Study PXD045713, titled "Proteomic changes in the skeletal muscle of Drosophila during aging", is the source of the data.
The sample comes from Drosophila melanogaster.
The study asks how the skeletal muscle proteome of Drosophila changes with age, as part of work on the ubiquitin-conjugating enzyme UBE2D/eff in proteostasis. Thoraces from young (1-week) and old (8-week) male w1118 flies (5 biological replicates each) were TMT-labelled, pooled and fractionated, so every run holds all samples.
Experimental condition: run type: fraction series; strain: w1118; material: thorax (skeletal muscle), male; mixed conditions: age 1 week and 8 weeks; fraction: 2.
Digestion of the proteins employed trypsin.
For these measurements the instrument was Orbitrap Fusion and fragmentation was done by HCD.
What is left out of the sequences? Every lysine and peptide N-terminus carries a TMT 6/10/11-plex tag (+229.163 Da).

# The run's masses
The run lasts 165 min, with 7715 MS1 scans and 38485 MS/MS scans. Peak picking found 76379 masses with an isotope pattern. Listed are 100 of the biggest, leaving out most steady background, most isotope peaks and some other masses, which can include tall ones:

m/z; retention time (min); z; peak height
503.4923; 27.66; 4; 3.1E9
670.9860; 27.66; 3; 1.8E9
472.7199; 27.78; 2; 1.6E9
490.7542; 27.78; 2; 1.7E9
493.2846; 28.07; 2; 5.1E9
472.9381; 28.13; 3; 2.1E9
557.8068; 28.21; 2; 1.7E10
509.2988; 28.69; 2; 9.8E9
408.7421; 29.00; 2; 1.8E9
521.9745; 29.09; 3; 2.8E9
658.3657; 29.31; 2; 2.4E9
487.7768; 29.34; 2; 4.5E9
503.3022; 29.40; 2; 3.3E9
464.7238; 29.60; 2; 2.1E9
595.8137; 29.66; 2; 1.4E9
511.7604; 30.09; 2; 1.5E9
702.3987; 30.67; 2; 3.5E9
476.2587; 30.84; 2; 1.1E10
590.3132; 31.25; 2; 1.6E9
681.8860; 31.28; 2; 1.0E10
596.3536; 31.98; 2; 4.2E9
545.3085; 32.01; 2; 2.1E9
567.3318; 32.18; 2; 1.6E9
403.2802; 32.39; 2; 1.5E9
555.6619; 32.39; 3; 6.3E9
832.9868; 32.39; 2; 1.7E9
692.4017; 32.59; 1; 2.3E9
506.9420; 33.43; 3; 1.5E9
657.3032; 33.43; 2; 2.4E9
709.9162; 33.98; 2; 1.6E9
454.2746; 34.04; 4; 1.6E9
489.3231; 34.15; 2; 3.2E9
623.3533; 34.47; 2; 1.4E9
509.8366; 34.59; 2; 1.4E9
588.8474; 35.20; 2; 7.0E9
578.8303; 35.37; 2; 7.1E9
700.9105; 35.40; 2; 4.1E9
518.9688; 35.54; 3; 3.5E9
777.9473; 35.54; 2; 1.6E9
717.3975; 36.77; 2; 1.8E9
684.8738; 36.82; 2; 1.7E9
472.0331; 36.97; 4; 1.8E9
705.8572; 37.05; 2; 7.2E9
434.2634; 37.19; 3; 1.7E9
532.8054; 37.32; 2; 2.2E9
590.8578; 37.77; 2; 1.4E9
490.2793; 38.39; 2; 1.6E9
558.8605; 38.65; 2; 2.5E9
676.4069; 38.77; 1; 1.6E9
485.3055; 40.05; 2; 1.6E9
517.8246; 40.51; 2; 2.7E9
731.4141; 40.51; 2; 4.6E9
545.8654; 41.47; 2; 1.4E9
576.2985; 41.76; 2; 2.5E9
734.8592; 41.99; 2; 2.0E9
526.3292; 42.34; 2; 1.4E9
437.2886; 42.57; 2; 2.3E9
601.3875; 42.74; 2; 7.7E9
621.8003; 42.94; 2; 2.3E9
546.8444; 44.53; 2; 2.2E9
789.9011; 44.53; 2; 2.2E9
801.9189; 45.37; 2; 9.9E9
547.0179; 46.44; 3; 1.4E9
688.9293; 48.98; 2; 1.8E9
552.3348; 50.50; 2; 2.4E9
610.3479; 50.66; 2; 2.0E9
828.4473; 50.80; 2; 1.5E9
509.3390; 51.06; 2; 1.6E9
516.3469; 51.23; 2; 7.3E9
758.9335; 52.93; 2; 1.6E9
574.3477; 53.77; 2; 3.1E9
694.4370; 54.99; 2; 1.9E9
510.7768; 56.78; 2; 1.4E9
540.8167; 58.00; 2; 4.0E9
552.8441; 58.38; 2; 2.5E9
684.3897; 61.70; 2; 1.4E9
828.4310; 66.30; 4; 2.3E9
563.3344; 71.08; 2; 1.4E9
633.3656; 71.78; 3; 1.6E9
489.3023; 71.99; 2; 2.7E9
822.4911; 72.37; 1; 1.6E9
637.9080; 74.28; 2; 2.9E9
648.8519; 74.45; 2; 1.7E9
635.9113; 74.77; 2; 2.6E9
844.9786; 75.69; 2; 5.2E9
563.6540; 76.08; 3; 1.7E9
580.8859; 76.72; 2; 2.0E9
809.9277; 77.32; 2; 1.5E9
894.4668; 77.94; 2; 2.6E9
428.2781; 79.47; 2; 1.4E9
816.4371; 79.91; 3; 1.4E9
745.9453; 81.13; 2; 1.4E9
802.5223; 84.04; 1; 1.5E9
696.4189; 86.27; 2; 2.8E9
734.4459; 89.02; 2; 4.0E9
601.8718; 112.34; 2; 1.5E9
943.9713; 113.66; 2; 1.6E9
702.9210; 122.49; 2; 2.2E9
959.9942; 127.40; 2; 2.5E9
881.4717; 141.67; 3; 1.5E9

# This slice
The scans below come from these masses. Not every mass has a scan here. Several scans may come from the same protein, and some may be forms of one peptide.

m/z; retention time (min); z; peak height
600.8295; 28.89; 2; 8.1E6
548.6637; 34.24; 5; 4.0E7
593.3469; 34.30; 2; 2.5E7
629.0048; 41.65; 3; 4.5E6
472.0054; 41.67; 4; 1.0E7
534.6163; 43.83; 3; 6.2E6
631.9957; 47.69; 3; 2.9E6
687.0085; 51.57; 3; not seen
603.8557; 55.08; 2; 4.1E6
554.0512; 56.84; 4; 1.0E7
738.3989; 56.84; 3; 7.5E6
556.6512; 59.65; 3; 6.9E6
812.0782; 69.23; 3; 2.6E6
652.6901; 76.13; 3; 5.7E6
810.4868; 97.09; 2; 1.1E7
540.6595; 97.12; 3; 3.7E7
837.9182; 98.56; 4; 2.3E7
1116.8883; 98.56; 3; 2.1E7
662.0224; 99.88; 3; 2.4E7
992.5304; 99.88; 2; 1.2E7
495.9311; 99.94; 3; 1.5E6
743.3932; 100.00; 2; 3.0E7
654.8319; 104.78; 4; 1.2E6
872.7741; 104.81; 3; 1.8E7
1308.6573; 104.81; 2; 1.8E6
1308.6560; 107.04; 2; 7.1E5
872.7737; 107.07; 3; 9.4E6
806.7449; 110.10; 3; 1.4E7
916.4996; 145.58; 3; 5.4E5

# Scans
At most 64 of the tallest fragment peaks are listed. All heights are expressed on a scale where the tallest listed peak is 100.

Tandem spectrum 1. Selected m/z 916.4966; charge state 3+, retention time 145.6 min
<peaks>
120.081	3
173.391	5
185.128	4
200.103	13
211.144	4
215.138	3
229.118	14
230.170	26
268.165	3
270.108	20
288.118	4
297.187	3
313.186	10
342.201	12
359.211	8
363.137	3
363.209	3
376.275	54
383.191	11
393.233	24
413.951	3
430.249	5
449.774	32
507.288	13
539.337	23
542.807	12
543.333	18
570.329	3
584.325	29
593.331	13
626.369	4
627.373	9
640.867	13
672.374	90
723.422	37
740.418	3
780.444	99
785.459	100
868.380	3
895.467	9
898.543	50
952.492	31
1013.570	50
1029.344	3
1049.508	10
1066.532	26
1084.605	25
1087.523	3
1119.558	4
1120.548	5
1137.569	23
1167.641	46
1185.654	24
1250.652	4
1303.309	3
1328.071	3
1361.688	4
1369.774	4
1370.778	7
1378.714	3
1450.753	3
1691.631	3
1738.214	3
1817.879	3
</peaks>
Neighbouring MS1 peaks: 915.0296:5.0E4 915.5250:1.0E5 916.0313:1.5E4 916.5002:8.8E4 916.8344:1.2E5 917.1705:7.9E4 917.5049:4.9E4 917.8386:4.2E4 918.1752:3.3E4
ID: EALELLDATLAQLANGDGPSYK, probability 99%
Source protein: GEO08281p1 (Dmel\CG8066, Q9VFI3)
What each peak is: 785.459 -> b5+, 780.444 -> y5+, 672.374 -> b4+, 376.275 -> y1+, 1013.570 -> b7+, 898.543 -> b6+, 1167.641 -> b9-H2O+, 723.422 -> y4+, 952.492 -> y7+, 230.170 -> tag ion, 1066.532 -> y8+, 1084.605 -> b8+, 1185.654 -> b9+, 539.337 -> y2+, 1137.569 -> y9+, 270.108 -> int. DGP, 543.333 -> b3+, 229.118 -> int. LD, 200.103 -> int. AQ, 342.201 -> int. LLD, 1049.508 -> y8-NH3+, 313.186 -> int. LAQ, 895.467 -> y6+, 359.211 -> b1+, 1370.778 -> b11+ isotope, 1120.548 -> y9-NH3+, 430.249 -> b2+, 1369.774 -> b11+, 288.118 -> int. DAT, 626.369 -> y3+, 185.128 -> int. AL, 1119.558 -> y9-H2O+, 1250.652 -> y10+, 1361.688 -> y11-NH3+, 1378.714 -> y11+, 215.138 -> int. TL

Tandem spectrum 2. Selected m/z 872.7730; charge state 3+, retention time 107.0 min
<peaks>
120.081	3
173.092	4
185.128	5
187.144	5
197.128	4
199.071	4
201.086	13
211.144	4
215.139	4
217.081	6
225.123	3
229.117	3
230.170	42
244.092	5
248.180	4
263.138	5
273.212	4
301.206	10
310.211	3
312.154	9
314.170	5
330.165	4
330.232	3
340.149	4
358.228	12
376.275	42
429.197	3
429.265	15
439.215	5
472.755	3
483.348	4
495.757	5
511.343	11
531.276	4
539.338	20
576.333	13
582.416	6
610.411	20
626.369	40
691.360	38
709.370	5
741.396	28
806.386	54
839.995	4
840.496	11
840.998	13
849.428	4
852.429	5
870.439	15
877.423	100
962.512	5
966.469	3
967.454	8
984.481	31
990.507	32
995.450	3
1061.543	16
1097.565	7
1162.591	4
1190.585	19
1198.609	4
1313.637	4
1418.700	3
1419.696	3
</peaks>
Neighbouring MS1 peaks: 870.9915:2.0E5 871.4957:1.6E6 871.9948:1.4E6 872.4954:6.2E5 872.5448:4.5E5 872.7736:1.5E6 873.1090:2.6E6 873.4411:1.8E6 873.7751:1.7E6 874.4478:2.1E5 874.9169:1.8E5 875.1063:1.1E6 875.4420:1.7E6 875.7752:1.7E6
ID: QAFDDAIAELDTLNEDSYK, probability 99%
Source protein: 14-3-3 protein zeta (14-3-3zeta, P29310)
What each peak is: 877.423 -> b6+, 806.386 -> b5+, 230.170 -> tag ion, 376.275 -> y1+, 626.369 -> y3+, 691.360 -> b4+, 990.507 -> b7+, 984.481 -> y6+, 741.396 -> y4+, 539.338 -> y2+, 1190.585 -> b9+, 1061.543 -> b8+, 429.265 -> b2+, 870.439 -> y5+, 201.086 -> int. AE, 576.333 -> b3+, 358.228 -> b1+, 312.154 -> int. LDT-H2O, 967.454 -> y6-NH3+, 1097.565 -> y7+, 217.081 -> int. DT, 185.128 -> int. AI, 314.170 -> int. IAE, 852.429 -> y5-H2O+, 962.512 -> a7+, 244.092 -> int. NE, 187.144 -> int. TL-CO, 849.428 -> a6+, 197.128 -> int. TL-H2O, 1198.609 -> y8+, 1313.637 -> y9+, 330.165 -> int. LDT, 215.139 -> int. TL, 199.071 -> int. DT-H2O, 173.092 -> int. AE-CO, 1162.591 -> a9+, 330.232 -> a1+, 429.197 -> int. AELD, 229.117 -> int. LD, 1419.696 -> b11+ isotope, 120.081 -> immonium F, 1418.700 -> b11+, 966.469 -> y6-H2O+

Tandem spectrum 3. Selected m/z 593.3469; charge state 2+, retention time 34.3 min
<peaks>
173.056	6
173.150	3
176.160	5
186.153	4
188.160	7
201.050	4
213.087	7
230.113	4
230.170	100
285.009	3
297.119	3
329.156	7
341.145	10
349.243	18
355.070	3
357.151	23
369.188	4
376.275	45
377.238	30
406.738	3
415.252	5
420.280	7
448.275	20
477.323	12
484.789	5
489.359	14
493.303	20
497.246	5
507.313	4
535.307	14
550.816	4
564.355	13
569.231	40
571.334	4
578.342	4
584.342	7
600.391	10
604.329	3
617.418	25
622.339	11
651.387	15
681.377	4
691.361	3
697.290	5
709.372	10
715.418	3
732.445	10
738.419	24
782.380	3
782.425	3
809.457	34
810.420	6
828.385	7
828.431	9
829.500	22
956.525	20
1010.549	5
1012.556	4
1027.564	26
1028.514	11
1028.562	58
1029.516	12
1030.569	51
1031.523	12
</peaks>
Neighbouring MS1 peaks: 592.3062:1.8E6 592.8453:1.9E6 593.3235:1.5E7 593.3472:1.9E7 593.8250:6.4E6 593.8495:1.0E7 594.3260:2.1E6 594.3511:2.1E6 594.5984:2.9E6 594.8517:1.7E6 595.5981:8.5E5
ID: FASSSTK, probability 99%
Source protein: Inhibitor-2, isoform B (I-2, A8JNP7)
What each peak is: 230.170 -> tag ion, 376.275 -> y1+, 809.457 -> y6+, 377.238 -> b1+, 738.419 -> y5+, 448.275 -> b2+, 349.243 -> a1+, 651.387 -> y4+, 535.307 -> b3+, 564.355 -> y3+, 477.323 -> y2+, 622.339 -> b4+, 709.372 -> b5+, 420.280 -> a2+, 584.342 -> precursor-H2O++, 810.420 -> b6+, 507.313 -> a3+, 681.377 -> a5+, 782.425 -> a6+, 604.329 -> b4-H2O+, 691.361 -> b5-H2O+

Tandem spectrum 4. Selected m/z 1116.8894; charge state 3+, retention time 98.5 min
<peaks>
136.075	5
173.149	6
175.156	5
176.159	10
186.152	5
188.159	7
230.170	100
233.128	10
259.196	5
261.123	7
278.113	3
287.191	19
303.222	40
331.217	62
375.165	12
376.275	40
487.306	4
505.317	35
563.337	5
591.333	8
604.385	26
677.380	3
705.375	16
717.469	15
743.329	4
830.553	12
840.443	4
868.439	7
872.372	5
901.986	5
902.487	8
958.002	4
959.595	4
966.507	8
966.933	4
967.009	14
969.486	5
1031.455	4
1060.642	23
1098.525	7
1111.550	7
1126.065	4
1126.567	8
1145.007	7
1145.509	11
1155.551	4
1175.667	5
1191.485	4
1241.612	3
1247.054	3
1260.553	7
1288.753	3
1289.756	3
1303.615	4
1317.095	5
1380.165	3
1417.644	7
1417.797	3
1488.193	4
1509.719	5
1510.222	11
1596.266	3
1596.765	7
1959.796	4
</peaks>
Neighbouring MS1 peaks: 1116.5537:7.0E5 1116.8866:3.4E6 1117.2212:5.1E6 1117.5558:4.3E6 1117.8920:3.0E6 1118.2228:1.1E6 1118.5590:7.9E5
ID: TPYNYTEGFDENRDELDTELLVEK, probability 99%
Source protein: Inhibitor-2, isoform B (I-2, A8JNP7)
What each peak is: 230.170 -> tag ion, 331.217 -> b1+, 303.222 -> a1+, 376.275 -> y1+, 505.317 -> y2+, 604.385 -> y3+, 1060.642 -> y7+, 705.375 -> b4+, 717.469 -> y4+, 967.009 -> y14++ isotope, 830.553 -> y5+, 375.165 -> int. PYN, 1510.222 -> y23++ isotope, 1145.509 -> b17++ isotope, 233.128 -> int. PY-CO, 902.487 -> y13++ isotope, 591.333 -> b3+, 1126.567 -> y17++ isotope, 966.507 -> y14++, 868.439 -> b5+, 1145.007 -> b17++, 1098.525 -> b7+, 1417.644 -> b10+, 261.123 -> int. PY, 1509.719 -> y23++, 1175.667 -> y8+, 136.075 -> immonium Y, 901.986 -> y13++, 969.486 -> b6+, 563.337 -> a3+, 959.595 -> y6+, 1126.065 -> y17++, 840.443 -> a5+, 487.306 -> y2-H2O+, 958.002 -> y14-NH3++, 1155.551 -> b8+, 1289.756 -> y9+ isotope, 677.380 -> a4+, 278.113 -> int. YN, 1288.753 -> y9+, 1417.797 -> y10+

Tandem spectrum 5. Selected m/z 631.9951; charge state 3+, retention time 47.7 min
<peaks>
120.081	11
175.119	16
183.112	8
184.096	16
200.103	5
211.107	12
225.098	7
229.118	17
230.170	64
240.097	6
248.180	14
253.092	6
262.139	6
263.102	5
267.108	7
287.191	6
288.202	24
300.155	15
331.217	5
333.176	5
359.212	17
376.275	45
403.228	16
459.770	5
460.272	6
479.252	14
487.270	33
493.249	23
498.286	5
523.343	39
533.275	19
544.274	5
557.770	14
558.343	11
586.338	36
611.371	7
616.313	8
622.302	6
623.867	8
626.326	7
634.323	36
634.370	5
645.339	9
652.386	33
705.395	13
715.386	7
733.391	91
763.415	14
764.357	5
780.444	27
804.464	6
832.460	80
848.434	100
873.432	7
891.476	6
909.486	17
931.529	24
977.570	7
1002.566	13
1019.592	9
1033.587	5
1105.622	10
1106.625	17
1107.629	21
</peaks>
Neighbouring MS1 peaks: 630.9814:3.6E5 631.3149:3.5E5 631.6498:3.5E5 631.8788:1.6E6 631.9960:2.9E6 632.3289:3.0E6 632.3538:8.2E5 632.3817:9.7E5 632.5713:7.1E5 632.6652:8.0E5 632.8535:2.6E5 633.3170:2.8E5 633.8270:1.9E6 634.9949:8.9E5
ID: EQVFDHEQEFK, probability 99%
Source protein: Glycosyltransferase 25 family member (CG31915, Q8IPK4)
What each peak is: 848.434 -> b5+, 230.170 -> tag ion, 376.275 -> y1+, 523.343 -> y2+, 586.338 -> b3+, 652.386 -> y3+, 487.270 -> b2+, 780.444 -> y4+, 493.249 -> b6++, 359.212 -> b1+, 909.486 -> y5+, 557.770 -> b7++, 763.415 -> y4-NH3+, 558.343 -> a3+, 120.081 -> immonium F, 891.476 -> y5-H2O+, 331.217 -> a1+, 634.370 -> y3-H2O+

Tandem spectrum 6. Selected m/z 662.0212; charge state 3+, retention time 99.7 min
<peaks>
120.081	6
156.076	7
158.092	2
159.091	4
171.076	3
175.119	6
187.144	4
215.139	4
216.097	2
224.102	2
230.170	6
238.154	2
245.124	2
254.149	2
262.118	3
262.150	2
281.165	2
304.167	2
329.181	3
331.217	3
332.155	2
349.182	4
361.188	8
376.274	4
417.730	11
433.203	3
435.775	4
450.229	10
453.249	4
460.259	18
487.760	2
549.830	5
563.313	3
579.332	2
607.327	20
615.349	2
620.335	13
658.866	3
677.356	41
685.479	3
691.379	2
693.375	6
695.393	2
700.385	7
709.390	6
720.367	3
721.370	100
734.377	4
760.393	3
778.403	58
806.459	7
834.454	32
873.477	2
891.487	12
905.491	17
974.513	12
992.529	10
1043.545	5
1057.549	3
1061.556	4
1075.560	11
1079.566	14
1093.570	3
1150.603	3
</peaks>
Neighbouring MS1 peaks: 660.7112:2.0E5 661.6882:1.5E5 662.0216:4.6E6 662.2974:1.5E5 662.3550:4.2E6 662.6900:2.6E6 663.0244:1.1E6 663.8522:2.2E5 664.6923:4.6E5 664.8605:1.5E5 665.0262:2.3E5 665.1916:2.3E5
ID: TEFNLASTLTGGITSSR, probability 99%
Source protein: Elastin-like, isoform A (Elal, Q8SY52)
What each peak is: 721.370 -> b4+, 778.403 -> y8+, 677.356 -> y7+, 834.454 -> b5+, 607.327 -> b3+, 460.259 -> b2+, 905.491 -> b6+, 1079.566 -> y11+, 620.335 -> y6+, 891.487 -> y9+, 974.513 -> b7-H2O+, 1075.560 -> b8-H2O+, 992.529 -> b7+, 450.229 -> y4+, 806.459 -> a5+, 230.170 -> tag ion, 693.375 -> a4+, 120.081 -> immonium F, 175.119 -> y1+, 187.144 -> int. TL-CO, 349.182 -> y3+, 215.139 -> int. TL, 1061.556 -> y11-H2O+, 760.393 -> y8-H2O+, 563.313 -> y5+, 1150.603 -> y12+, 433.203 -> y4-NH3+, 1093.570 -> b8+, 331.217 -> b1+, 262.118 -> int. FN, 329.181 -> int. LTGG, 332.155 -> y3-NH3+, 873.477 -> y9-H2O+, 245.124 -> y2-NH3+, 216.097 -> int. TGG, 262.150 -> y2+, 158.092 -> y1-NH3+, 579.332 -> a3+

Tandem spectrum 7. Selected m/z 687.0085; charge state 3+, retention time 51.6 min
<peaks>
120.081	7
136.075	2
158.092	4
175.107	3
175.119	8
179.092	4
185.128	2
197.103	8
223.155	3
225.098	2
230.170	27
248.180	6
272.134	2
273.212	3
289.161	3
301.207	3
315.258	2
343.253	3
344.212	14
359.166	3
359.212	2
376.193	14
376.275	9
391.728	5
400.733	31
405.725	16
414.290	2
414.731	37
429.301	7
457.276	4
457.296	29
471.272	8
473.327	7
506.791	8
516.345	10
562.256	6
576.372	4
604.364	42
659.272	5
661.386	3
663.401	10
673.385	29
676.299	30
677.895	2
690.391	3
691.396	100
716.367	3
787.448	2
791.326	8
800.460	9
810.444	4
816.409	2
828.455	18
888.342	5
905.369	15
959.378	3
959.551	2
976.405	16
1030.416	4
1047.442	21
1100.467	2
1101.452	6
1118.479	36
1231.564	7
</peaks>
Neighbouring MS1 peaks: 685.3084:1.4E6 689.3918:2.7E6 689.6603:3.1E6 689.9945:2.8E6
ID: NLFSHIAAANDNGESGGR, probability 99%
Source protein: Uncharacterized protein, isoform G (Dmel\CG10543, A0A6M3Q7L9)
What each peak is: 691.396 -> b4+, 604.364 -> b3+, 414.731 -> b5++, 1118.479 -> y12+, 676.299 -> y7+, 673.385 -> b4-H2O+, 457.296 -> b2+, 230.170 -> tag ion, 1047.442 -> y11+, 828.455 -> b5+, 976.405 -> y10+, 405.725 -> b5-H2O++, 905.369 -> y9+, 376.193 -> y4+, 344.212 -> b1+, 663.401 -> a4+, 800.460 -> a5+, 506.791 -> b7++, 791.326 -> y8+, 175.119 -> y1+, 197.103 -> int. SH-CO, 471.272 -> b6++, 1231.564 -> y13+, 429.301 -> a2+, 120.081 -> immonium F, 1101.452 -> y12-NH3+, 562.256 -> y6+, 659.272 -> y7-NH3+, 888.342 -> y9-NH3+, 810.444 -> b5-H2O+, 158.092 -> y1-NH3+, 576.372 -> a3+, 1030.416 -> y11-NH3+, 359.166 -> y4-NH3+, 289.161 -> y3+, 959.378 -> y10-NH3+, 225.098 -> int. SH, 1100.467 -> y12-H2O+, 185.128 -> int. IA, 272.134 -> y3-NH3+

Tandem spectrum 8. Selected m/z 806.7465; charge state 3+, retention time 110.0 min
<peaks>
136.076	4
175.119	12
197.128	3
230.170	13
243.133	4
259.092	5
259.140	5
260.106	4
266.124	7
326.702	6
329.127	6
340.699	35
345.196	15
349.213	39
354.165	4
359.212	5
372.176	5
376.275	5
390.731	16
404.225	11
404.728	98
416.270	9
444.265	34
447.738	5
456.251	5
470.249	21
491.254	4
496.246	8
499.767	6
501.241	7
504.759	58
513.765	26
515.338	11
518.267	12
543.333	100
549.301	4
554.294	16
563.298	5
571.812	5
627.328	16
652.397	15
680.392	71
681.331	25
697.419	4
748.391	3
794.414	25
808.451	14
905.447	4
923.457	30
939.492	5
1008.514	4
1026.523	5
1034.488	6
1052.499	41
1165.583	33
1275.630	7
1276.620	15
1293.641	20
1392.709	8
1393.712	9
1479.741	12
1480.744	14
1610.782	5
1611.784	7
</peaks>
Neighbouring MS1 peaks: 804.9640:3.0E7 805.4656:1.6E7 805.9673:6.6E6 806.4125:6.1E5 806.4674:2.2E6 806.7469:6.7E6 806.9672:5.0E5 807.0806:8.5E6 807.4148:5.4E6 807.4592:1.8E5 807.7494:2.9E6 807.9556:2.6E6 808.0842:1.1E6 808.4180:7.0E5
ID: DVVHQMSVQLEELYNGATR, probability 99%
Source protein: DnaJ-like-2, isoform A (Droj2, Q9VFV9)
What each peak is: 543.333 -> b3+, 404.728 -> b5++, 680.392 -> b4+, 504.759 -> b7-H2O++, 1052.499 -> y9+, 340.699 -> b4++, 444.265 -> b2+, 1165.583 -> y10+, 923.457 -> y8+, 513.765 -> b7++, 794.414 -> y7+, 681.331 -> y6+, 470.249 -> b6++, 1293.641 -> y11+, 554.294 -> b8-H2O++, 627.328 -> b9++, 345.196 -> b1+, 652.397 -> a4+, 1276.620 -> y11-NH3+, 1480.744 -> y13+ isotope, 808.451 -> b5+, 230.170 -> tag ion, 518.267 -> y5+, 175.119 -> y1+, 1479.741 -> y13+, 515.338 -> a3+, 404.225 -> y4+, 1393.712 -> y12+ isotope, 416.270 -> a2+, 1392.709 -> y12+, 1611.784 -> y14+ isotope, 266.124 -> int. HQ, 501.241 -> y5-NH3+, 1275.630 -> y11-H2O+, 1034.488 -> y9-H2O+, 939.492 -> b6+, 563.298 -> b8++, 372.176 -> int. LEE, 1610.782 -> y14+, 259.140 -> y2-NH3+, 259.092 -> int. EE, 1026.523 -> b7+, 243.133 -> int. LE, 354.165 -> int. LEE-H2O, 905.447 -> y8-H2O+, 1008.514 -> b7-H2O+, 136.076 -> immonium Y, 260.106 -> int. QM, 748.391 -> b11++

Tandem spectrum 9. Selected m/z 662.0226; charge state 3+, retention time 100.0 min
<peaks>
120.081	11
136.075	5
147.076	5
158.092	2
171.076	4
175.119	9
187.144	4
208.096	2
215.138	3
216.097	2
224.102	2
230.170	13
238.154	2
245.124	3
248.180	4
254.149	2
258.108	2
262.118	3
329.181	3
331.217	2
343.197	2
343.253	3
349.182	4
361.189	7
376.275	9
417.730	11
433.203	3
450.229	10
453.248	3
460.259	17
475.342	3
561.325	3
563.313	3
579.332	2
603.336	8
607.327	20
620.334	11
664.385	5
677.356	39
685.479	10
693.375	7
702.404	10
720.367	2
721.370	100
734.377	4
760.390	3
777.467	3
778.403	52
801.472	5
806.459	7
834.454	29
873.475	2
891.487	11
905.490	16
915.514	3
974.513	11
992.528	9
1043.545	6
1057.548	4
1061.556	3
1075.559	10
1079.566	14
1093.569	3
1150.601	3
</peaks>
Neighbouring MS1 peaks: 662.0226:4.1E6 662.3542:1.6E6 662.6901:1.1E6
The same precursor as scan 6 and at about the same time. Recurring here: that scan's y4+, y5+, y6+, y7+, y8+, y9+, y11+ and y12+.
ID: TEFNLASTLTGGITSSR, probability 99%
Source protein: Elastin-like, isoform A (Elal, Q8SY52)
What each peak is: 721.370 -> b4+, 778.403 -> y8+, 677.356 -> y7+, 834.454 -> b5+, 607.327 -> b3+, 460.259 -> b2+, 905.490 -> b6+, 1079.566 -> y11+, 230.170 -> tag ion, 891.487 -> y9+, 620.334 -> y6+, 120.081 -> immonium F, 974.513 -> b7-H2O+, 1075.559 -> b8-H2O+, 450.229 -> y4+, 992.528 -> b7+, 175.119 -> y1+, 806.459 -> a5+, 693.375 -> a4+, 187.144 -> int. TL-CO, 349.182 -> y3+, 563.313 -> y5+, 215.138 -> int. TL, 1150.601 -> y12+, 262.118 -> int. FN, 433.203 -> y4-NH3+, 1061.556 -> y11-H2O+, 760.390 -> y8-H2O+, 1093.569 -> b8+, 245.124 -> y2-NH3+, 329.181 -> int. LTGG, 331.217 -> b1+, 873.475 -> y9-H2O+, 158.092 -> y1-NH3+, 216.097 -> int. TGG, 579.332 -> a3+

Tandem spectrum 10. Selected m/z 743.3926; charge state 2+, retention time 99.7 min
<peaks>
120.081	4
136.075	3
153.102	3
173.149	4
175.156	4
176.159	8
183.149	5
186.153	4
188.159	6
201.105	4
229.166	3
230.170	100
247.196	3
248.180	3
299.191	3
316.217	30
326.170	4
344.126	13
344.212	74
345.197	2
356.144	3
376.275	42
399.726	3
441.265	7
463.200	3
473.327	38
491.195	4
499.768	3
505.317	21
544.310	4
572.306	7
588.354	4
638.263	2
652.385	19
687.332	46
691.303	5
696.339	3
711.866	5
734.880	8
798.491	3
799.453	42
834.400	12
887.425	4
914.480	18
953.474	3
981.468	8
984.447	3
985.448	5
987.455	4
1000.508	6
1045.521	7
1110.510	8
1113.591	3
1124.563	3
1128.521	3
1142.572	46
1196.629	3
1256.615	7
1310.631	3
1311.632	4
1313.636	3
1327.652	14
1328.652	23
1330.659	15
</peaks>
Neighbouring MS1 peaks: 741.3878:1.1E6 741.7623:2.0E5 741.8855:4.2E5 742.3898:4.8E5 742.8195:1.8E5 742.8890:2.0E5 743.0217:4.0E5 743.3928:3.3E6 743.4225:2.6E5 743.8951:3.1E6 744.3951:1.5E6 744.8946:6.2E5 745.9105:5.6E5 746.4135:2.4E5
ID: NPMDFFEK, probability 99%
Source protein: DnaJ-like-2, isoform A (Droj2, Q9VFV9)
What each peak is: 230.170 -> tag ion, 344.212 -> b1+, 1142.572 -> y7+, 687.332 -> b4+, 376.275 -> y1+, 799.453 -> y4+, 316.217 -> a1+, 505.317 -> y2+, 652.385 -> y3+, 914.480 -> y5+, 344.126 -> int. PMD, 834.400 -> b5+, 981.468 -> b6+, 1110.510 -> b7+, 734.880 -> precursor-NH3++, 572.306 -> b3+, 1045.521 -> y6+, 441.265 -> b2+, 491.195 -> int. PMDF, 544.310 -> a3+, 120.081 -> immonium F, 953.474 -> a6+, 1124.563 -> y7-H2O+, 638.263 -> int. PMDFF

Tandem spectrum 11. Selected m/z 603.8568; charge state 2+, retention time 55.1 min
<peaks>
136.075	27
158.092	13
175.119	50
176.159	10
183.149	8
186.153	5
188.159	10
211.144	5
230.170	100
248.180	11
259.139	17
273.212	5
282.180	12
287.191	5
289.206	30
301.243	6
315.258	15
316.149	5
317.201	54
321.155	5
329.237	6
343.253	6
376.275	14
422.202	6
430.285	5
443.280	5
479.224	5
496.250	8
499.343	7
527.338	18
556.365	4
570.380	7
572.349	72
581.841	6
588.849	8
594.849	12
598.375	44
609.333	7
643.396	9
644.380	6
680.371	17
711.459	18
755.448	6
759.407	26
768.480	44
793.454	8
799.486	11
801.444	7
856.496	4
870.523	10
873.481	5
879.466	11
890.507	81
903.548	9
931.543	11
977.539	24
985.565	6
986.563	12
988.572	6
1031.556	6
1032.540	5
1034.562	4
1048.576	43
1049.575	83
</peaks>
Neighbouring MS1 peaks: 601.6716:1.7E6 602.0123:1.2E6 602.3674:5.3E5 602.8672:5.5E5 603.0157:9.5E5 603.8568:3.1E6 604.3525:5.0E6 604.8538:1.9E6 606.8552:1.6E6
ID: SPIALGYTR, probability 99%
Source protein: Ubiquitin thioesterase trabid (trbd, Q9VH90)
What each peak is: 230.170 -> tag ion, 890.507 -> y8+, 317.201 -> b1+, 175.119 -> y1+, 768.480 -> b6+, 598.375 -> b4+, 289.206 -> a1+, 136.075 -> immonium Y, 711.459 -> b5+, 527.338 -> b3+, 259.139 -> y2-NH3+, 680.371 -> y6+, 158.092 -> y1-NH3+, 282.180 -> int. PIA, 594.849 -> precursor-H2O++, 931.543 -> b7+, 903.548 -> a7+, 183.149 -> int. PI-CO, 793.454 -> y7+, 496.250 -> y4+, 499.343 -> a3+, 609.333 -> y5+, 570.380 -> a4+, 422.202 -> y3-NH3+, 479.224 -> y4-NH3+, 873.481 -> y8-NH3+, 211.144 -> int. PI
Likely interfering peptide: VNLSVGAYR [z=2] - 443.280 -> b2+, 556.365 -> b3+, 643.396 -> b4+, 799.486 -> b6+, 870.523 -> b7+, 879.466 -> y8+

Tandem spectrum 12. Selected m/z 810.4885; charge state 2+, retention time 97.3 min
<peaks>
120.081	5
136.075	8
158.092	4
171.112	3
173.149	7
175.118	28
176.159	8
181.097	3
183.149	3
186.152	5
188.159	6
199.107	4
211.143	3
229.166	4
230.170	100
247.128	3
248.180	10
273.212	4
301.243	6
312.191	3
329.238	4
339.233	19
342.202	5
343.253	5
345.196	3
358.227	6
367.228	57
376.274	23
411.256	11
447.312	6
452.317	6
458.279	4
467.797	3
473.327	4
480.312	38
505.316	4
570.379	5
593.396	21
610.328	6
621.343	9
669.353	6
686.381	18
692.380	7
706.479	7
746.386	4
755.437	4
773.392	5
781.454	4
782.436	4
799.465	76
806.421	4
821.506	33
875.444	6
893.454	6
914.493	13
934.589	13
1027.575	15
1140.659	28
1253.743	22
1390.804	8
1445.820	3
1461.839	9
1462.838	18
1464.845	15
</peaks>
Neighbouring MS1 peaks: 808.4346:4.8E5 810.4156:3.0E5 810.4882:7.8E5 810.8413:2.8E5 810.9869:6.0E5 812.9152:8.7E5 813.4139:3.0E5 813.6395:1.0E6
ID: HILIDLPTLAER, probability 99%
Source protein: EG:100G10.7 protein (Spg7, O76867)
What each peak is: 230.170 -> tag ion, 799.465 -> y7+, 367.228 -> b1+, 480.312 -> b2+, 821.506 -> b5+, 1140.659 -> y10+, 175.118 -> y1+, 1253.743 -> y11+, 593.396 -> b3+, 339.233 -> a1+, 686.381 -> y6+, 1027.575 -> y9+, 914.493 -> y8+, 934.589 -> b6+, 706.479 -> b4+, 452.317 -> a2+, 669.353 -> y6-NH3+, 342.202 -> int. LID, 782.436 -> y7-NH3+, 781.454 -> y7-H2O+, 158.092 -> y1-NH3+, 199.107 -> int. PT, 183.149 -> int. LP-CO, 181.097 -> int. PT-H2O, 467.797 -> b6++, 312.191 -> int. LPT, 211.143 -> int. LP, 171.112 -> int. PT-CO

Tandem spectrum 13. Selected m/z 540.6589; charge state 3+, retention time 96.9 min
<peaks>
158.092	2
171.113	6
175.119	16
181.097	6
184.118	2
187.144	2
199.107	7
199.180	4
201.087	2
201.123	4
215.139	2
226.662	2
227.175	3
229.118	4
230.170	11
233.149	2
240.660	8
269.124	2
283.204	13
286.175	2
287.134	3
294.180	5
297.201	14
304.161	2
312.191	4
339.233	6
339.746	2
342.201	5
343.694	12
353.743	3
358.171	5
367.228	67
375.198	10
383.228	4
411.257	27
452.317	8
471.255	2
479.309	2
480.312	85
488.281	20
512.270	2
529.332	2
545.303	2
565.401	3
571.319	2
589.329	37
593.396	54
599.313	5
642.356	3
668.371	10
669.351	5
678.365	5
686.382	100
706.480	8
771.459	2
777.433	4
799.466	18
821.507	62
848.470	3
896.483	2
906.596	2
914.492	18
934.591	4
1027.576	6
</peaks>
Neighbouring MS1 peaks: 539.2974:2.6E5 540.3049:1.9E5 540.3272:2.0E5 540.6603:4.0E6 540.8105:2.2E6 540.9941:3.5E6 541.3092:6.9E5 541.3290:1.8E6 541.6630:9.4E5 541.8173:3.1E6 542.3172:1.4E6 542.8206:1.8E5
Same neutral mass as scan 12, at another charge and at about the same time. Recurring here: that scan's b4+, b5+, b6+, y1+, y6+, y7+, y8+ and y9+.
ID: HILIDLPTLAER, probability 99%
Source protein: EG:100G10.7 protein (Spg7, O76867)
What each peak is: 686.382 -> y6+, 480.312 -> b2+, 367.228 -> b1+, 821.507 -> b5+, 593.396 -> b3+, 589.329 -> y5+, 411.257 -> b5++, 488.281 -> y4+, 914.492 -> y8+, 799.466 -> y7+, 175.119 -> y1+, 297.201 -> b3++, 343.694 -> y6++, 230.170 -> tag ion, 375.198 -> y3+, 668.371 -> y6-H2O+, 706.480 -> b4+, 240.660 -> b2++, 452.317 -> a2+, 199.107 -> int. PT, 339.233 -> a1+, 171.113 -> int. PT-CO, 1027.576 -> y9+, 181.097 -> int. PT-H2O, 669.351 -> y6-NH3+, 294.180 -> int. LPT-H2O, 342.201 -> int. LID, 358.171 -> y3-NH3+, 312.191 -> int. LPT, 229.118 -> int. ID, 199.180 -> int. IL-CO, 934.591 -> b6+, 383.228 -> int. PTLA, 201.123 -> int. ID-CO, 287.134 -> y2-NH3+, 565.401 -> a3+, 227.175 -> int. IL, 353.743 -> b4++, 512.270 -> int. PTLAE, 471.255 -> y4-NH3+, 571.319 -> y5-H2O+, 304.161 -> y2+, 158.092 -> y1-NH3+, 906.596 -> a6+, 201.087 -> int. AE, 187.144 -> int. TL-CO, 215.139 -> int. TL, 896.483 -> y8-H2O+, 286.175 -> int. TLA, 184.118 -> b1++

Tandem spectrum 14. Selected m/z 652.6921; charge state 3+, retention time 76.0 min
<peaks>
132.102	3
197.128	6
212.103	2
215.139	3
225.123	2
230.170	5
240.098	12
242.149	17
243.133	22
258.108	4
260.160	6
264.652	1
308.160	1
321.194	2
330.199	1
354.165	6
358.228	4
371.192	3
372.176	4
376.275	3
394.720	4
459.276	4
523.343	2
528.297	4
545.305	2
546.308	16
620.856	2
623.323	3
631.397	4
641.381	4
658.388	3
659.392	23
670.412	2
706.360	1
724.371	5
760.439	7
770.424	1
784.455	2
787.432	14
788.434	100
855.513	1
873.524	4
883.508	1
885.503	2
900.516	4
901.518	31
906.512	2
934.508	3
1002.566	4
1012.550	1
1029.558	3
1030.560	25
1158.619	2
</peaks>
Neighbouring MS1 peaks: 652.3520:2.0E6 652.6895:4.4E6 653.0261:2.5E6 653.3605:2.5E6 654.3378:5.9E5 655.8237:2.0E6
ID: YTETPLHTNFFK, probability 90%
Source protein: LD33793p (Dmel\CG8379, Q7KSU3)
What each peak is: 724.371 -> b4+, 230.170 -> tag ion, 934.508 -> b6+, 376.275 -> y1+, 623.323 -> b3+, 885.503 -> y5+, 523.343 -> y2+, 784.455 -> y4+, 670.412 -> y3+, 906.512 -> a6+, 706.360 -> b4-H2O+

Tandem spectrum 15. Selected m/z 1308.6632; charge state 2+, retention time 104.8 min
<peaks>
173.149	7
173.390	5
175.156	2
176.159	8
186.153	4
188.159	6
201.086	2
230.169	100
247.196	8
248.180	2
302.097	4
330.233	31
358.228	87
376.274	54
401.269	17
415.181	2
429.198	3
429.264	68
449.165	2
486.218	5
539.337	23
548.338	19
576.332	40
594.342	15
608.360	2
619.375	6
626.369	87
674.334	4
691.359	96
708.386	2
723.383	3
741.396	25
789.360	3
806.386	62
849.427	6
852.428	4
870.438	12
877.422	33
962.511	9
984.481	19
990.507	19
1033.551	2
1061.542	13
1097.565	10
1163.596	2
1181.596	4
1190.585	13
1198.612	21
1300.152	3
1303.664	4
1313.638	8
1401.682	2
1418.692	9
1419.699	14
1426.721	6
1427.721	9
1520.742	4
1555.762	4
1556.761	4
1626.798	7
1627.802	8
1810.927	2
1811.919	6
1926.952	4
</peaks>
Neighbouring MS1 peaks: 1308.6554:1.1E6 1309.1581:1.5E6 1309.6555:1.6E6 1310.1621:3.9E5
The same neutral mass as scan 2, at another charge, but 2 min earlier. Recurring here: scan 2's y2+, y3+, y4+, y5+, y6+, y7+, y8+ and y9+.
ID: QAFDDAIAELDTLNEDSYK, probability 90%
Source protein: 14-3-3 protein zeta (14-3-3zeta, P29310)
What each peak is: 230.169 -> tag ion, 691.359 -> b4+, 358.228 -> b1+, 626.369 -> y3+, 429.264 -> b2+, 806.386 -> b5+, 376.274 -> y1+, 576.332 -> b3+, 877.422 -> b6+, 330.233 -> a1+, 741.396 -> y4+, 539.337 -> y2+, 1198.612 -> y8+, 548.338 -> a3+, 990.507 -> b7+, 984.481 -> y6+, 401.269 -> a2+, 1419.699 -> b11+ isotope, 1190.585 -> b9+, 1061.542 -> b8+, 870.438 -> y5+, 1097.565 -> y7+, 962.511 -> a7+, 1418.692 -> b11+, 1427.721 -> y10+ isotope, 1313.638 -> y9+, 1627.802 -> y12+ isotope, 1626.798 -> y12+, 849.427 -> a6+, 1426.721 -> y10+, 852.428 -> y5-H2O+, 302.097 -> int. DDA, 1556.761 -> y11+ isotope, 674.334 -> b4-NH3+, 1555.762 -> y11+, 1303.664 -> b10+, 789.360 -> b5-NH3+, 429.198 -> int. AELD, 723.383 -> y4-H2O+, 415.181 -> int. DDAI, 1810.927 -> y14+, 201.086 -> int. AE, 608.360 -> y3-H2O+, 1033.551 -> a8+, 449.165 -> int. AFDD

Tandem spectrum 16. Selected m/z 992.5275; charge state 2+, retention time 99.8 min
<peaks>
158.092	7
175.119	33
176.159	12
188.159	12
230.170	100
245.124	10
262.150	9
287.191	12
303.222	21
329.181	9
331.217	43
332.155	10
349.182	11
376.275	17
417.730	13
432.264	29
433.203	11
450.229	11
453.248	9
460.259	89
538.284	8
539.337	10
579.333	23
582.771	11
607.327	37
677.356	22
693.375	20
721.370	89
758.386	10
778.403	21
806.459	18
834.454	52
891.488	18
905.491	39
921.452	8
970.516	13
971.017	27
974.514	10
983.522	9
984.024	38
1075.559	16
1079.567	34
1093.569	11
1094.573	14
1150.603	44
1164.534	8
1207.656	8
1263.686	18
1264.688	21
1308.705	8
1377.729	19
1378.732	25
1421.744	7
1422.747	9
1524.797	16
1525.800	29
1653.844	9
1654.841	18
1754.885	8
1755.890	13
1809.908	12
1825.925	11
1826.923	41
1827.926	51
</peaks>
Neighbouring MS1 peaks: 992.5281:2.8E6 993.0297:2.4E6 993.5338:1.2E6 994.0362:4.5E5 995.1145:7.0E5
Same neutral mass as scan 6, at another charge and at about the same time. Recurring here: that scan's y2+, y3+, y4+, y7+, y8+, y9+, y11+ and y12+.
ID: TEFNLASTLTGGITSSR, probability 99%
Source protein: Elastin-like, isoform A (Elal, Q8SY52)
What each peak is: 230.170 -> tag ion, 460.259 -> b2+, 721.370 -> b4+, 834.454 -> b5+, 1150.603 -> y12+, 331.217 -> b1+, 905.491 -> b6+, 984.024 -> precursor-NH3++, 607.327 -> b3+, 1079.567 -> y11+, 175.119 -> y1+, 432.264 -> a2+, 1525.800 -> y15+ isotope, 1378.732 -> y14+ isotope, 579.333 -> a3+, 677.356 -> y7+, 303.222 -> a1+, 778.403 -> y8+, 1264.688 -> y13+ isotope, 693.375 -> a4+, 1377.729 -> y14+, 806.459 -> a5+, 891.488 -> y9+, 1263.686 -> y13+, 1654.841 -> y16+ isotope, 1524.797 -> y15+, 1075.559 -> b8-H2O+, 1094.573 -> b8+ isotope, 450.229 -> y4+, 433.203 -> y4-NH3+, 349.182 -> y3+, 1093.569 -> b8+, 245.124 -> y2-NH3+, 974.514 -> b7-H2O+, 332.155 -> y3-NH3+, 1422.747 -> b12+ isotope, 1653.844 -> y16+, 983.522 -> precursor-H2O++, 262.150 -> y2+, 329.181 -> int. LTGG, 1421.744 -> b12+, 158.092 -> y1-NH3+

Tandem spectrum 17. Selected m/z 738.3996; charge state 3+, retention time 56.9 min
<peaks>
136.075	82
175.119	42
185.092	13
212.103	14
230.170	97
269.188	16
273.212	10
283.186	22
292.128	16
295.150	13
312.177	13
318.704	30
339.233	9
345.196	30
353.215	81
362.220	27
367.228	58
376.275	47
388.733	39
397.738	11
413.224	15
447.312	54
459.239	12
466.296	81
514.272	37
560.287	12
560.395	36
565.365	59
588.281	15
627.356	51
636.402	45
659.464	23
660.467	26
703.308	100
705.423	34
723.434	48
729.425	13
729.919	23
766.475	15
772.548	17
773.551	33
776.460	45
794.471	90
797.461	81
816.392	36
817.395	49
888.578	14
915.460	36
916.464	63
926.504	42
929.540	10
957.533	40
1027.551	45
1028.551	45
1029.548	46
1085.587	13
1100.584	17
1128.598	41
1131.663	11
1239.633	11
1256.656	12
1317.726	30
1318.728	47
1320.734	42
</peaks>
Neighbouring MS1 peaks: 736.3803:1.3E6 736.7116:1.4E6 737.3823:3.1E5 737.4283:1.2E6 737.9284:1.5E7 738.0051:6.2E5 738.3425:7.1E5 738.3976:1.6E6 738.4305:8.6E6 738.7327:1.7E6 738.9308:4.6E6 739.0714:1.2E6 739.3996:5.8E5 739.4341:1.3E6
ID: HVVASAYQTTEGILTTHR, probability 99%
Source protein: EG:100G10.7 protein (Spg7, O76867)
What each peak is: 230.170 -> tag ion, 794.471 -> b6+, 136.075 -> immonium Y, 466.296 -> b2+, 353.215 -> b5-H2O++, 797.461 -> y7+, 565.365 -> b3+, 367.228 -> b1+, 627.356 -> y5+, 723.434 -> b5+, 1029.548 -> y9+ 2nd isotope, 1028.551 -> y9+ isotope, 776.460 -> b6-H2O+, 1027.551 -> y9+, 636.402 -> b4+, 926.504 -> y8+, 175.119 -> y1+, 1128.598 -> y10+, 957.533 -> b7+, 388.733 -> b6-H2O++, 514.272 -> y4+, 705.423 -> b5-H2O+, 318.704 -> b4++, 362.220 -> b5++, 283.186 -> b3++, 292.128 -> int. YQ, 413.224 -> y3+, 766.475 -> a6+, 312.177 -> y2+, 295.150 -> y2-NH3+, 1085.587 -> b8+, 1256.656 -> y11+, 1239.633 -> y11-NH3+, 397.738 -> b6++, 929.540 -> a7+, 339.233 -> a1+
Likely interfering peptide: DNEDIVIAK [z=2] - 376.275 -> y1+, 447.312 -> y2+, 459.239 -> b2+, 560.395 -> y3+, 588.281 -> b3+, 659.464 -> y4+, 703.308 -> b4+, 772.548 -> y5+, 816.392 -> b5+, 915.460 -> b6+

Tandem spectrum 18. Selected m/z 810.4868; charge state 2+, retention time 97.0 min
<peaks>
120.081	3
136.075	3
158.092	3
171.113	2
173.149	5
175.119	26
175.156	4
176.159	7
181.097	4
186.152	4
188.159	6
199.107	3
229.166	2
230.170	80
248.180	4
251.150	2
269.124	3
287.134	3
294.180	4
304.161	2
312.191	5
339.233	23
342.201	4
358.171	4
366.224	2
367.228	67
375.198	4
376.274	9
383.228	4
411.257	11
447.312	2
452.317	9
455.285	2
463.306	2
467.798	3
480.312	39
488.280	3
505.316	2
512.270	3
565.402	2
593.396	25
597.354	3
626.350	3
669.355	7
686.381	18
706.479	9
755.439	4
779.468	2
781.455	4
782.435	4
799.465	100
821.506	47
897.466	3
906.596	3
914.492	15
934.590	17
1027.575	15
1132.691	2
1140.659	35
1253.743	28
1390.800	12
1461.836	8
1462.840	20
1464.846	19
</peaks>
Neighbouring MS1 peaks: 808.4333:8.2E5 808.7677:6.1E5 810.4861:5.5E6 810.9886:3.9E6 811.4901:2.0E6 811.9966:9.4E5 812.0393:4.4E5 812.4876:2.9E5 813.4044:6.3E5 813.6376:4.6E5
The same precursor as scan 12 and at about the same time. Recurring here: scan 12's b6++, y1+, y6+, y7+, y8+, y9+, y10+ and y11+.
ID: HILIDLPTLAER, probability 99%
Source protein: EG:100G10.7 protein (Spg7, O76867)
What each peak is: 799.465 -> y7+, 230.170 -> tag ion, 367.228 -> b1+, 821.506 -> b5+, 480.312 -> b2+, 1140.659 -> y10+, 1253.743 -> y11+, 175.119 -> y1+, 593.396 -> b3+, 339.233 -> a1+, 686.381 -> y6+, 934.590 -> b6+, 914.492 -> y8+, 1027.575 -> y9+, 706.479 -> b4+, 452.317 -> a2+, 669.355 -> y6-NH3+, 312.191 -> int. LPT, 181.097 -> int. PT-H2O, 342.201 -> int. LID, 358.171 -> y3-NH3+, 375.198 -> y3+, 294.180 -> int. LPT-H2O, 782.435 -> y7-NH3+, 383.228 -> int. PTLA, 781.455 -> y7-H2O+, 199.107 -> int. PT, 467.798 -> b6++, 512.270 -> int. PTLAE, 158.092 -> y1-NH3+, 488.280 -> y4+, 906.596 -> a6+, 287.134 -> y2-NH3+, 897.466 -> y8-NH3+, 171.113 -> int. PT-CO, 455.285 -> int. ILID, 1132.691 -> b8+, 565.402 -> a3+, 304.161 -> y2+

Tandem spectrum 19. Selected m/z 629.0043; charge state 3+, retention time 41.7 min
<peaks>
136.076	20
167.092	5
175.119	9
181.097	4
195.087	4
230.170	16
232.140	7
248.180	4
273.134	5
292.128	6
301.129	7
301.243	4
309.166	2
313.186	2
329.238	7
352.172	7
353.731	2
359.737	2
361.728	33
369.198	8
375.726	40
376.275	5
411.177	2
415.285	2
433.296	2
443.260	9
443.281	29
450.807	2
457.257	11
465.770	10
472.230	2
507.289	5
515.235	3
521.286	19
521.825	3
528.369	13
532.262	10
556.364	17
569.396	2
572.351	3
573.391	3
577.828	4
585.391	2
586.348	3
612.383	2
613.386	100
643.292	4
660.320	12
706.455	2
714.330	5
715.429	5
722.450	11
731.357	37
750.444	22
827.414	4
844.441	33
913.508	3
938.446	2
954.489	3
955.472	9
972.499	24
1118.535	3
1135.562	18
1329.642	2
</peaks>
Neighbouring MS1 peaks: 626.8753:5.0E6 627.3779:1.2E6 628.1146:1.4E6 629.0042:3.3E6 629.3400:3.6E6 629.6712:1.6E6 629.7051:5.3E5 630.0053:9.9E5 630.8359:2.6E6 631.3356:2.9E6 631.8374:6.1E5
ID: VNIGHYQLAQYHGR, probability 99%
Source protein: EG:22E5.5 protein (EG:22E5.5, Q7K7B5)
What each peak is: 613.386 -> b4+, 375.726 -> b5++, 731.357 -> y6+, 844.441 -> y7+, 443.281 -> b2+, 972.499 -> y8+, 750.444 -> b5+, 136.076 -> immonium Y, 521.286 -> b7++, 1135.562 -> y9+, 556.364 -> b3+, 230.170 -> tag ion, 528.369 -> a3+, 660.320 -> y5+, 722.450 -> a5+, 457.257 -> b6++, 532.262 -> y4+, 955.472 -> y8-NH3+, 175.119 -> y1+, 369.198 -> y3+, 329.238 -> b1+, 352.172 -> y3-NH3+, 232.140 -> y2+, 301.129 -> int. HY, 292.128 -> int. YQ, 167.092 -> int. GH-CO, 714.330 -> y6-NH3+, 273.134 -> int. HY-CO, 195.087 -> int. GH, 301.243 -> a1+, 643.292 -> y5-NH3+, 827.414 -> y7-NH3+, 577.828 -> b8++, 913.508 -> b6+, 515.235 -> y4-NH3+, 1118.535 -> y9-NH3+, 313.186 -> int. QLA, 585.391 -> a4+, 1329.642 -> y11+, 415.285 -> a2+

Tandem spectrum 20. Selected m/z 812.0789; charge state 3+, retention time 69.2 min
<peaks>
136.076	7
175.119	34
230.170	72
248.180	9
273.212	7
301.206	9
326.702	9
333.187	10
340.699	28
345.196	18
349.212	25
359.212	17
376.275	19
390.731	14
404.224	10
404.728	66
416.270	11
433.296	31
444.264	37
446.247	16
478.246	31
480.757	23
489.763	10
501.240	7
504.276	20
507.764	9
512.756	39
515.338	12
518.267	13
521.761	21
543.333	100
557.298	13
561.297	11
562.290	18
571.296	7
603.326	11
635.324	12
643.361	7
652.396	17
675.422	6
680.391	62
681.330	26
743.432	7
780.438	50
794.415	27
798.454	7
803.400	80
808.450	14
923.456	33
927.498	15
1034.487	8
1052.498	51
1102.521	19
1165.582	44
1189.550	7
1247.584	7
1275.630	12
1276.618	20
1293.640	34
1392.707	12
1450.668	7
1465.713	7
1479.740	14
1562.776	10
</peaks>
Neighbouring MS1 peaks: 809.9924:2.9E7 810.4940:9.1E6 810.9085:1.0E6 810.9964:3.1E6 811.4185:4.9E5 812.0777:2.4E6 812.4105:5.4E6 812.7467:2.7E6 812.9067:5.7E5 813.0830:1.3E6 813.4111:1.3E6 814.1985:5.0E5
Compared with scan 8, the neutral mass is about 16.00 Da heavier. Shared peaks include scan 8's y6+, y7+, y8+, y9+, y10+, y11+, y12+ and y13+. Moved by the same mass, divided by the ion's charge: scan 8's b6++ to 478.246, b7++ to 521.761, b8++ to 571.296, b9++ to 635.324.
ID: DVVHQM[+15.9949]SVQLEELYNGATR, probability 99%
Source protein: DnaJ-like-2, isoform A (Droj2, Q9VFV9)
What each peak is: 543.333 -> b3+, 230.170 -> tag ion, 404.728 -> b5++, 680.391 -> b4+, 1052.498 -> y9+, 1165.582 -> y10+, 512.756 -> b7-H2O++, 444.264 -> b2+, 175.119 -> y1+, 1293.640 -> y11+, 923.456 -> y8+, 478.246 -> b6++, 340.699 -> b4++, 794.415 -> y7+, 681.330 -> y6+, 521.761 -> b7++, 1276.618 -> y11-NH3+, 562.290 -> b8-H2O++, 345.196 -> b1+, 652.396 -> a4+, 1479.740 -> y13+, 808.450 -> b5+, 518.267 -> y5+, 1392.707 -> y12+, 635.324 -> b9++, 1275.630 -> y11-H2O+, 515.338 -> a3+, 416.270 -> a2+, 1562.776 -> y14-CH4SO+, 404.224 -> y4+, 1034.487 -> y9-H2O+, 571.296 -> b8++, 136.076 -> immonium Y, 501.240 -> y5-NH3+

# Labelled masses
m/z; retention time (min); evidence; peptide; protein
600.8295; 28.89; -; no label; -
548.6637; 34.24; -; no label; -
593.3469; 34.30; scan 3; FASSSTK; I-2
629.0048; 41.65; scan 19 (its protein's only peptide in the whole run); VNIGHYQLAQYHGR; EG:22E5.5 (rests on one peptide)
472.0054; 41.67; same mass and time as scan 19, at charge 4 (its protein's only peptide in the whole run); VNIGHYQLAQYHGR; EG:22E5.5 (rests on one peptide)
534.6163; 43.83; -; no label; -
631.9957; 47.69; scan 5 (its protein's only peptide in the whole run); EQVFDHEQEFK; CG31915 (rests on one peptide)
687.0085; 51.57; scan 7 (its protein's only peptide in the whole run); NLFSHIAAANDNGESGGR; Uncharacterized protein, isoform G (A0A6M3Q7L9) (rests on one peptide)
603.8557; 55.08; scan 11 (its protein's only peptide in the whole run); SPIALGYTR; trbd (rests on one peptide)
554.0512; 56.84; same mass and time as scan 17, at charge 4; HVVASAYQTTEGILTTHR; Spg7
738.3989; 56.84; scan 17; HVVASAYQTTEGILTTHR; Spg7
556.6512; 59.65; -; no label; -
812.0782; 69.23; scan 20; DVVHQM[+15.9949]SVQLEELYNGATR; Droj2
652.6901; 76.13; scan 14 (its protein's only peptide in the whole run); YTETPLHTNFFK; LD33793p (Q7KSU3) (rests on one peptide)
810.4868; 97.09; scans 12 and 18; HILIDLPTLAER; Spg7
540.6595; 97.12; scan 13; HILIDLPTLAER; Spg7
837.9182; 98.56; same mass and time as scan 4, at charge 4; TPYNYTEGFDENRDELDTELLVEK; I-2
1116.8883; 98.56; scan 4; TPYNYTEGFDENRDELDTELLVEK; I-2
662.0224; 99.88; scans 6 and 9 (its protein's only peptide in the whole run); TEFNLASTLTGGITSSR; Elal (rests on one peptide)
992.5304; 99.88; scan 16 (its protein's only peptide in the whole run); TEFNLASTLTGGITSSR; Elal (rests on one peptide)
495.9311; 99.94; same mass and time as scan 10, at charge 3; NPMDFFEK; Droj2
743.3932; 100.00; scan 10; NPMDFFEK; Droj2
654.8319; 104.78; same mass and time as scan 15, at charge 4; QAFDDAIAELDTLNEDSYK; 14-3-3zeta
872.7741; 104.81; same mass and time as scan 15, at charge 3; QAFDDAIAELDTLNEDSYK; 14-3-3zeta
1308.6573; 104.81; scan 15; QAFDDAIAELDTLNEDSYK; 14-3-3zeta
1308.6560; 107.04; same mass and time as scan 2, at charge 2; QAFDDAIAELDTLNEDSYK; 14-3-3zeta
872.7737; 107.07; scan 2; QAFDDAIAELDTLNEDSYK; 14-3-3zeta
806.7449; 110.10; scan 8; DVVHQMSVQLEELYNGATR; Droj2
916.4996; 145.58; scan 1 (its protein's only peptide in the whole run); EALELLDATLAQLANGDGPSYK; GEO08281p1 (Q9VFI3) (rests on one peptide)

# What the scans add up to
- Scans 3 and 4: 2 peptides of Inhibitor-2, isoform B (I-2, A8JNP7). These scans cover residues 165-188 and 277-283 of its 310 residues.
- Scans 8, 10 and 20: 2 peptides of DnaJ-like-2, isoform A (Droj2, Q9VFV9). These scans cover residues 84-91 and 112-130 of its 403 residues.
- Scans 12, 13, 17 and 18: 2 peptides of EG:100G10.7 protein (Spg7, O76867). These scans cover residues 508-519 and 744-761 of its 819 residues.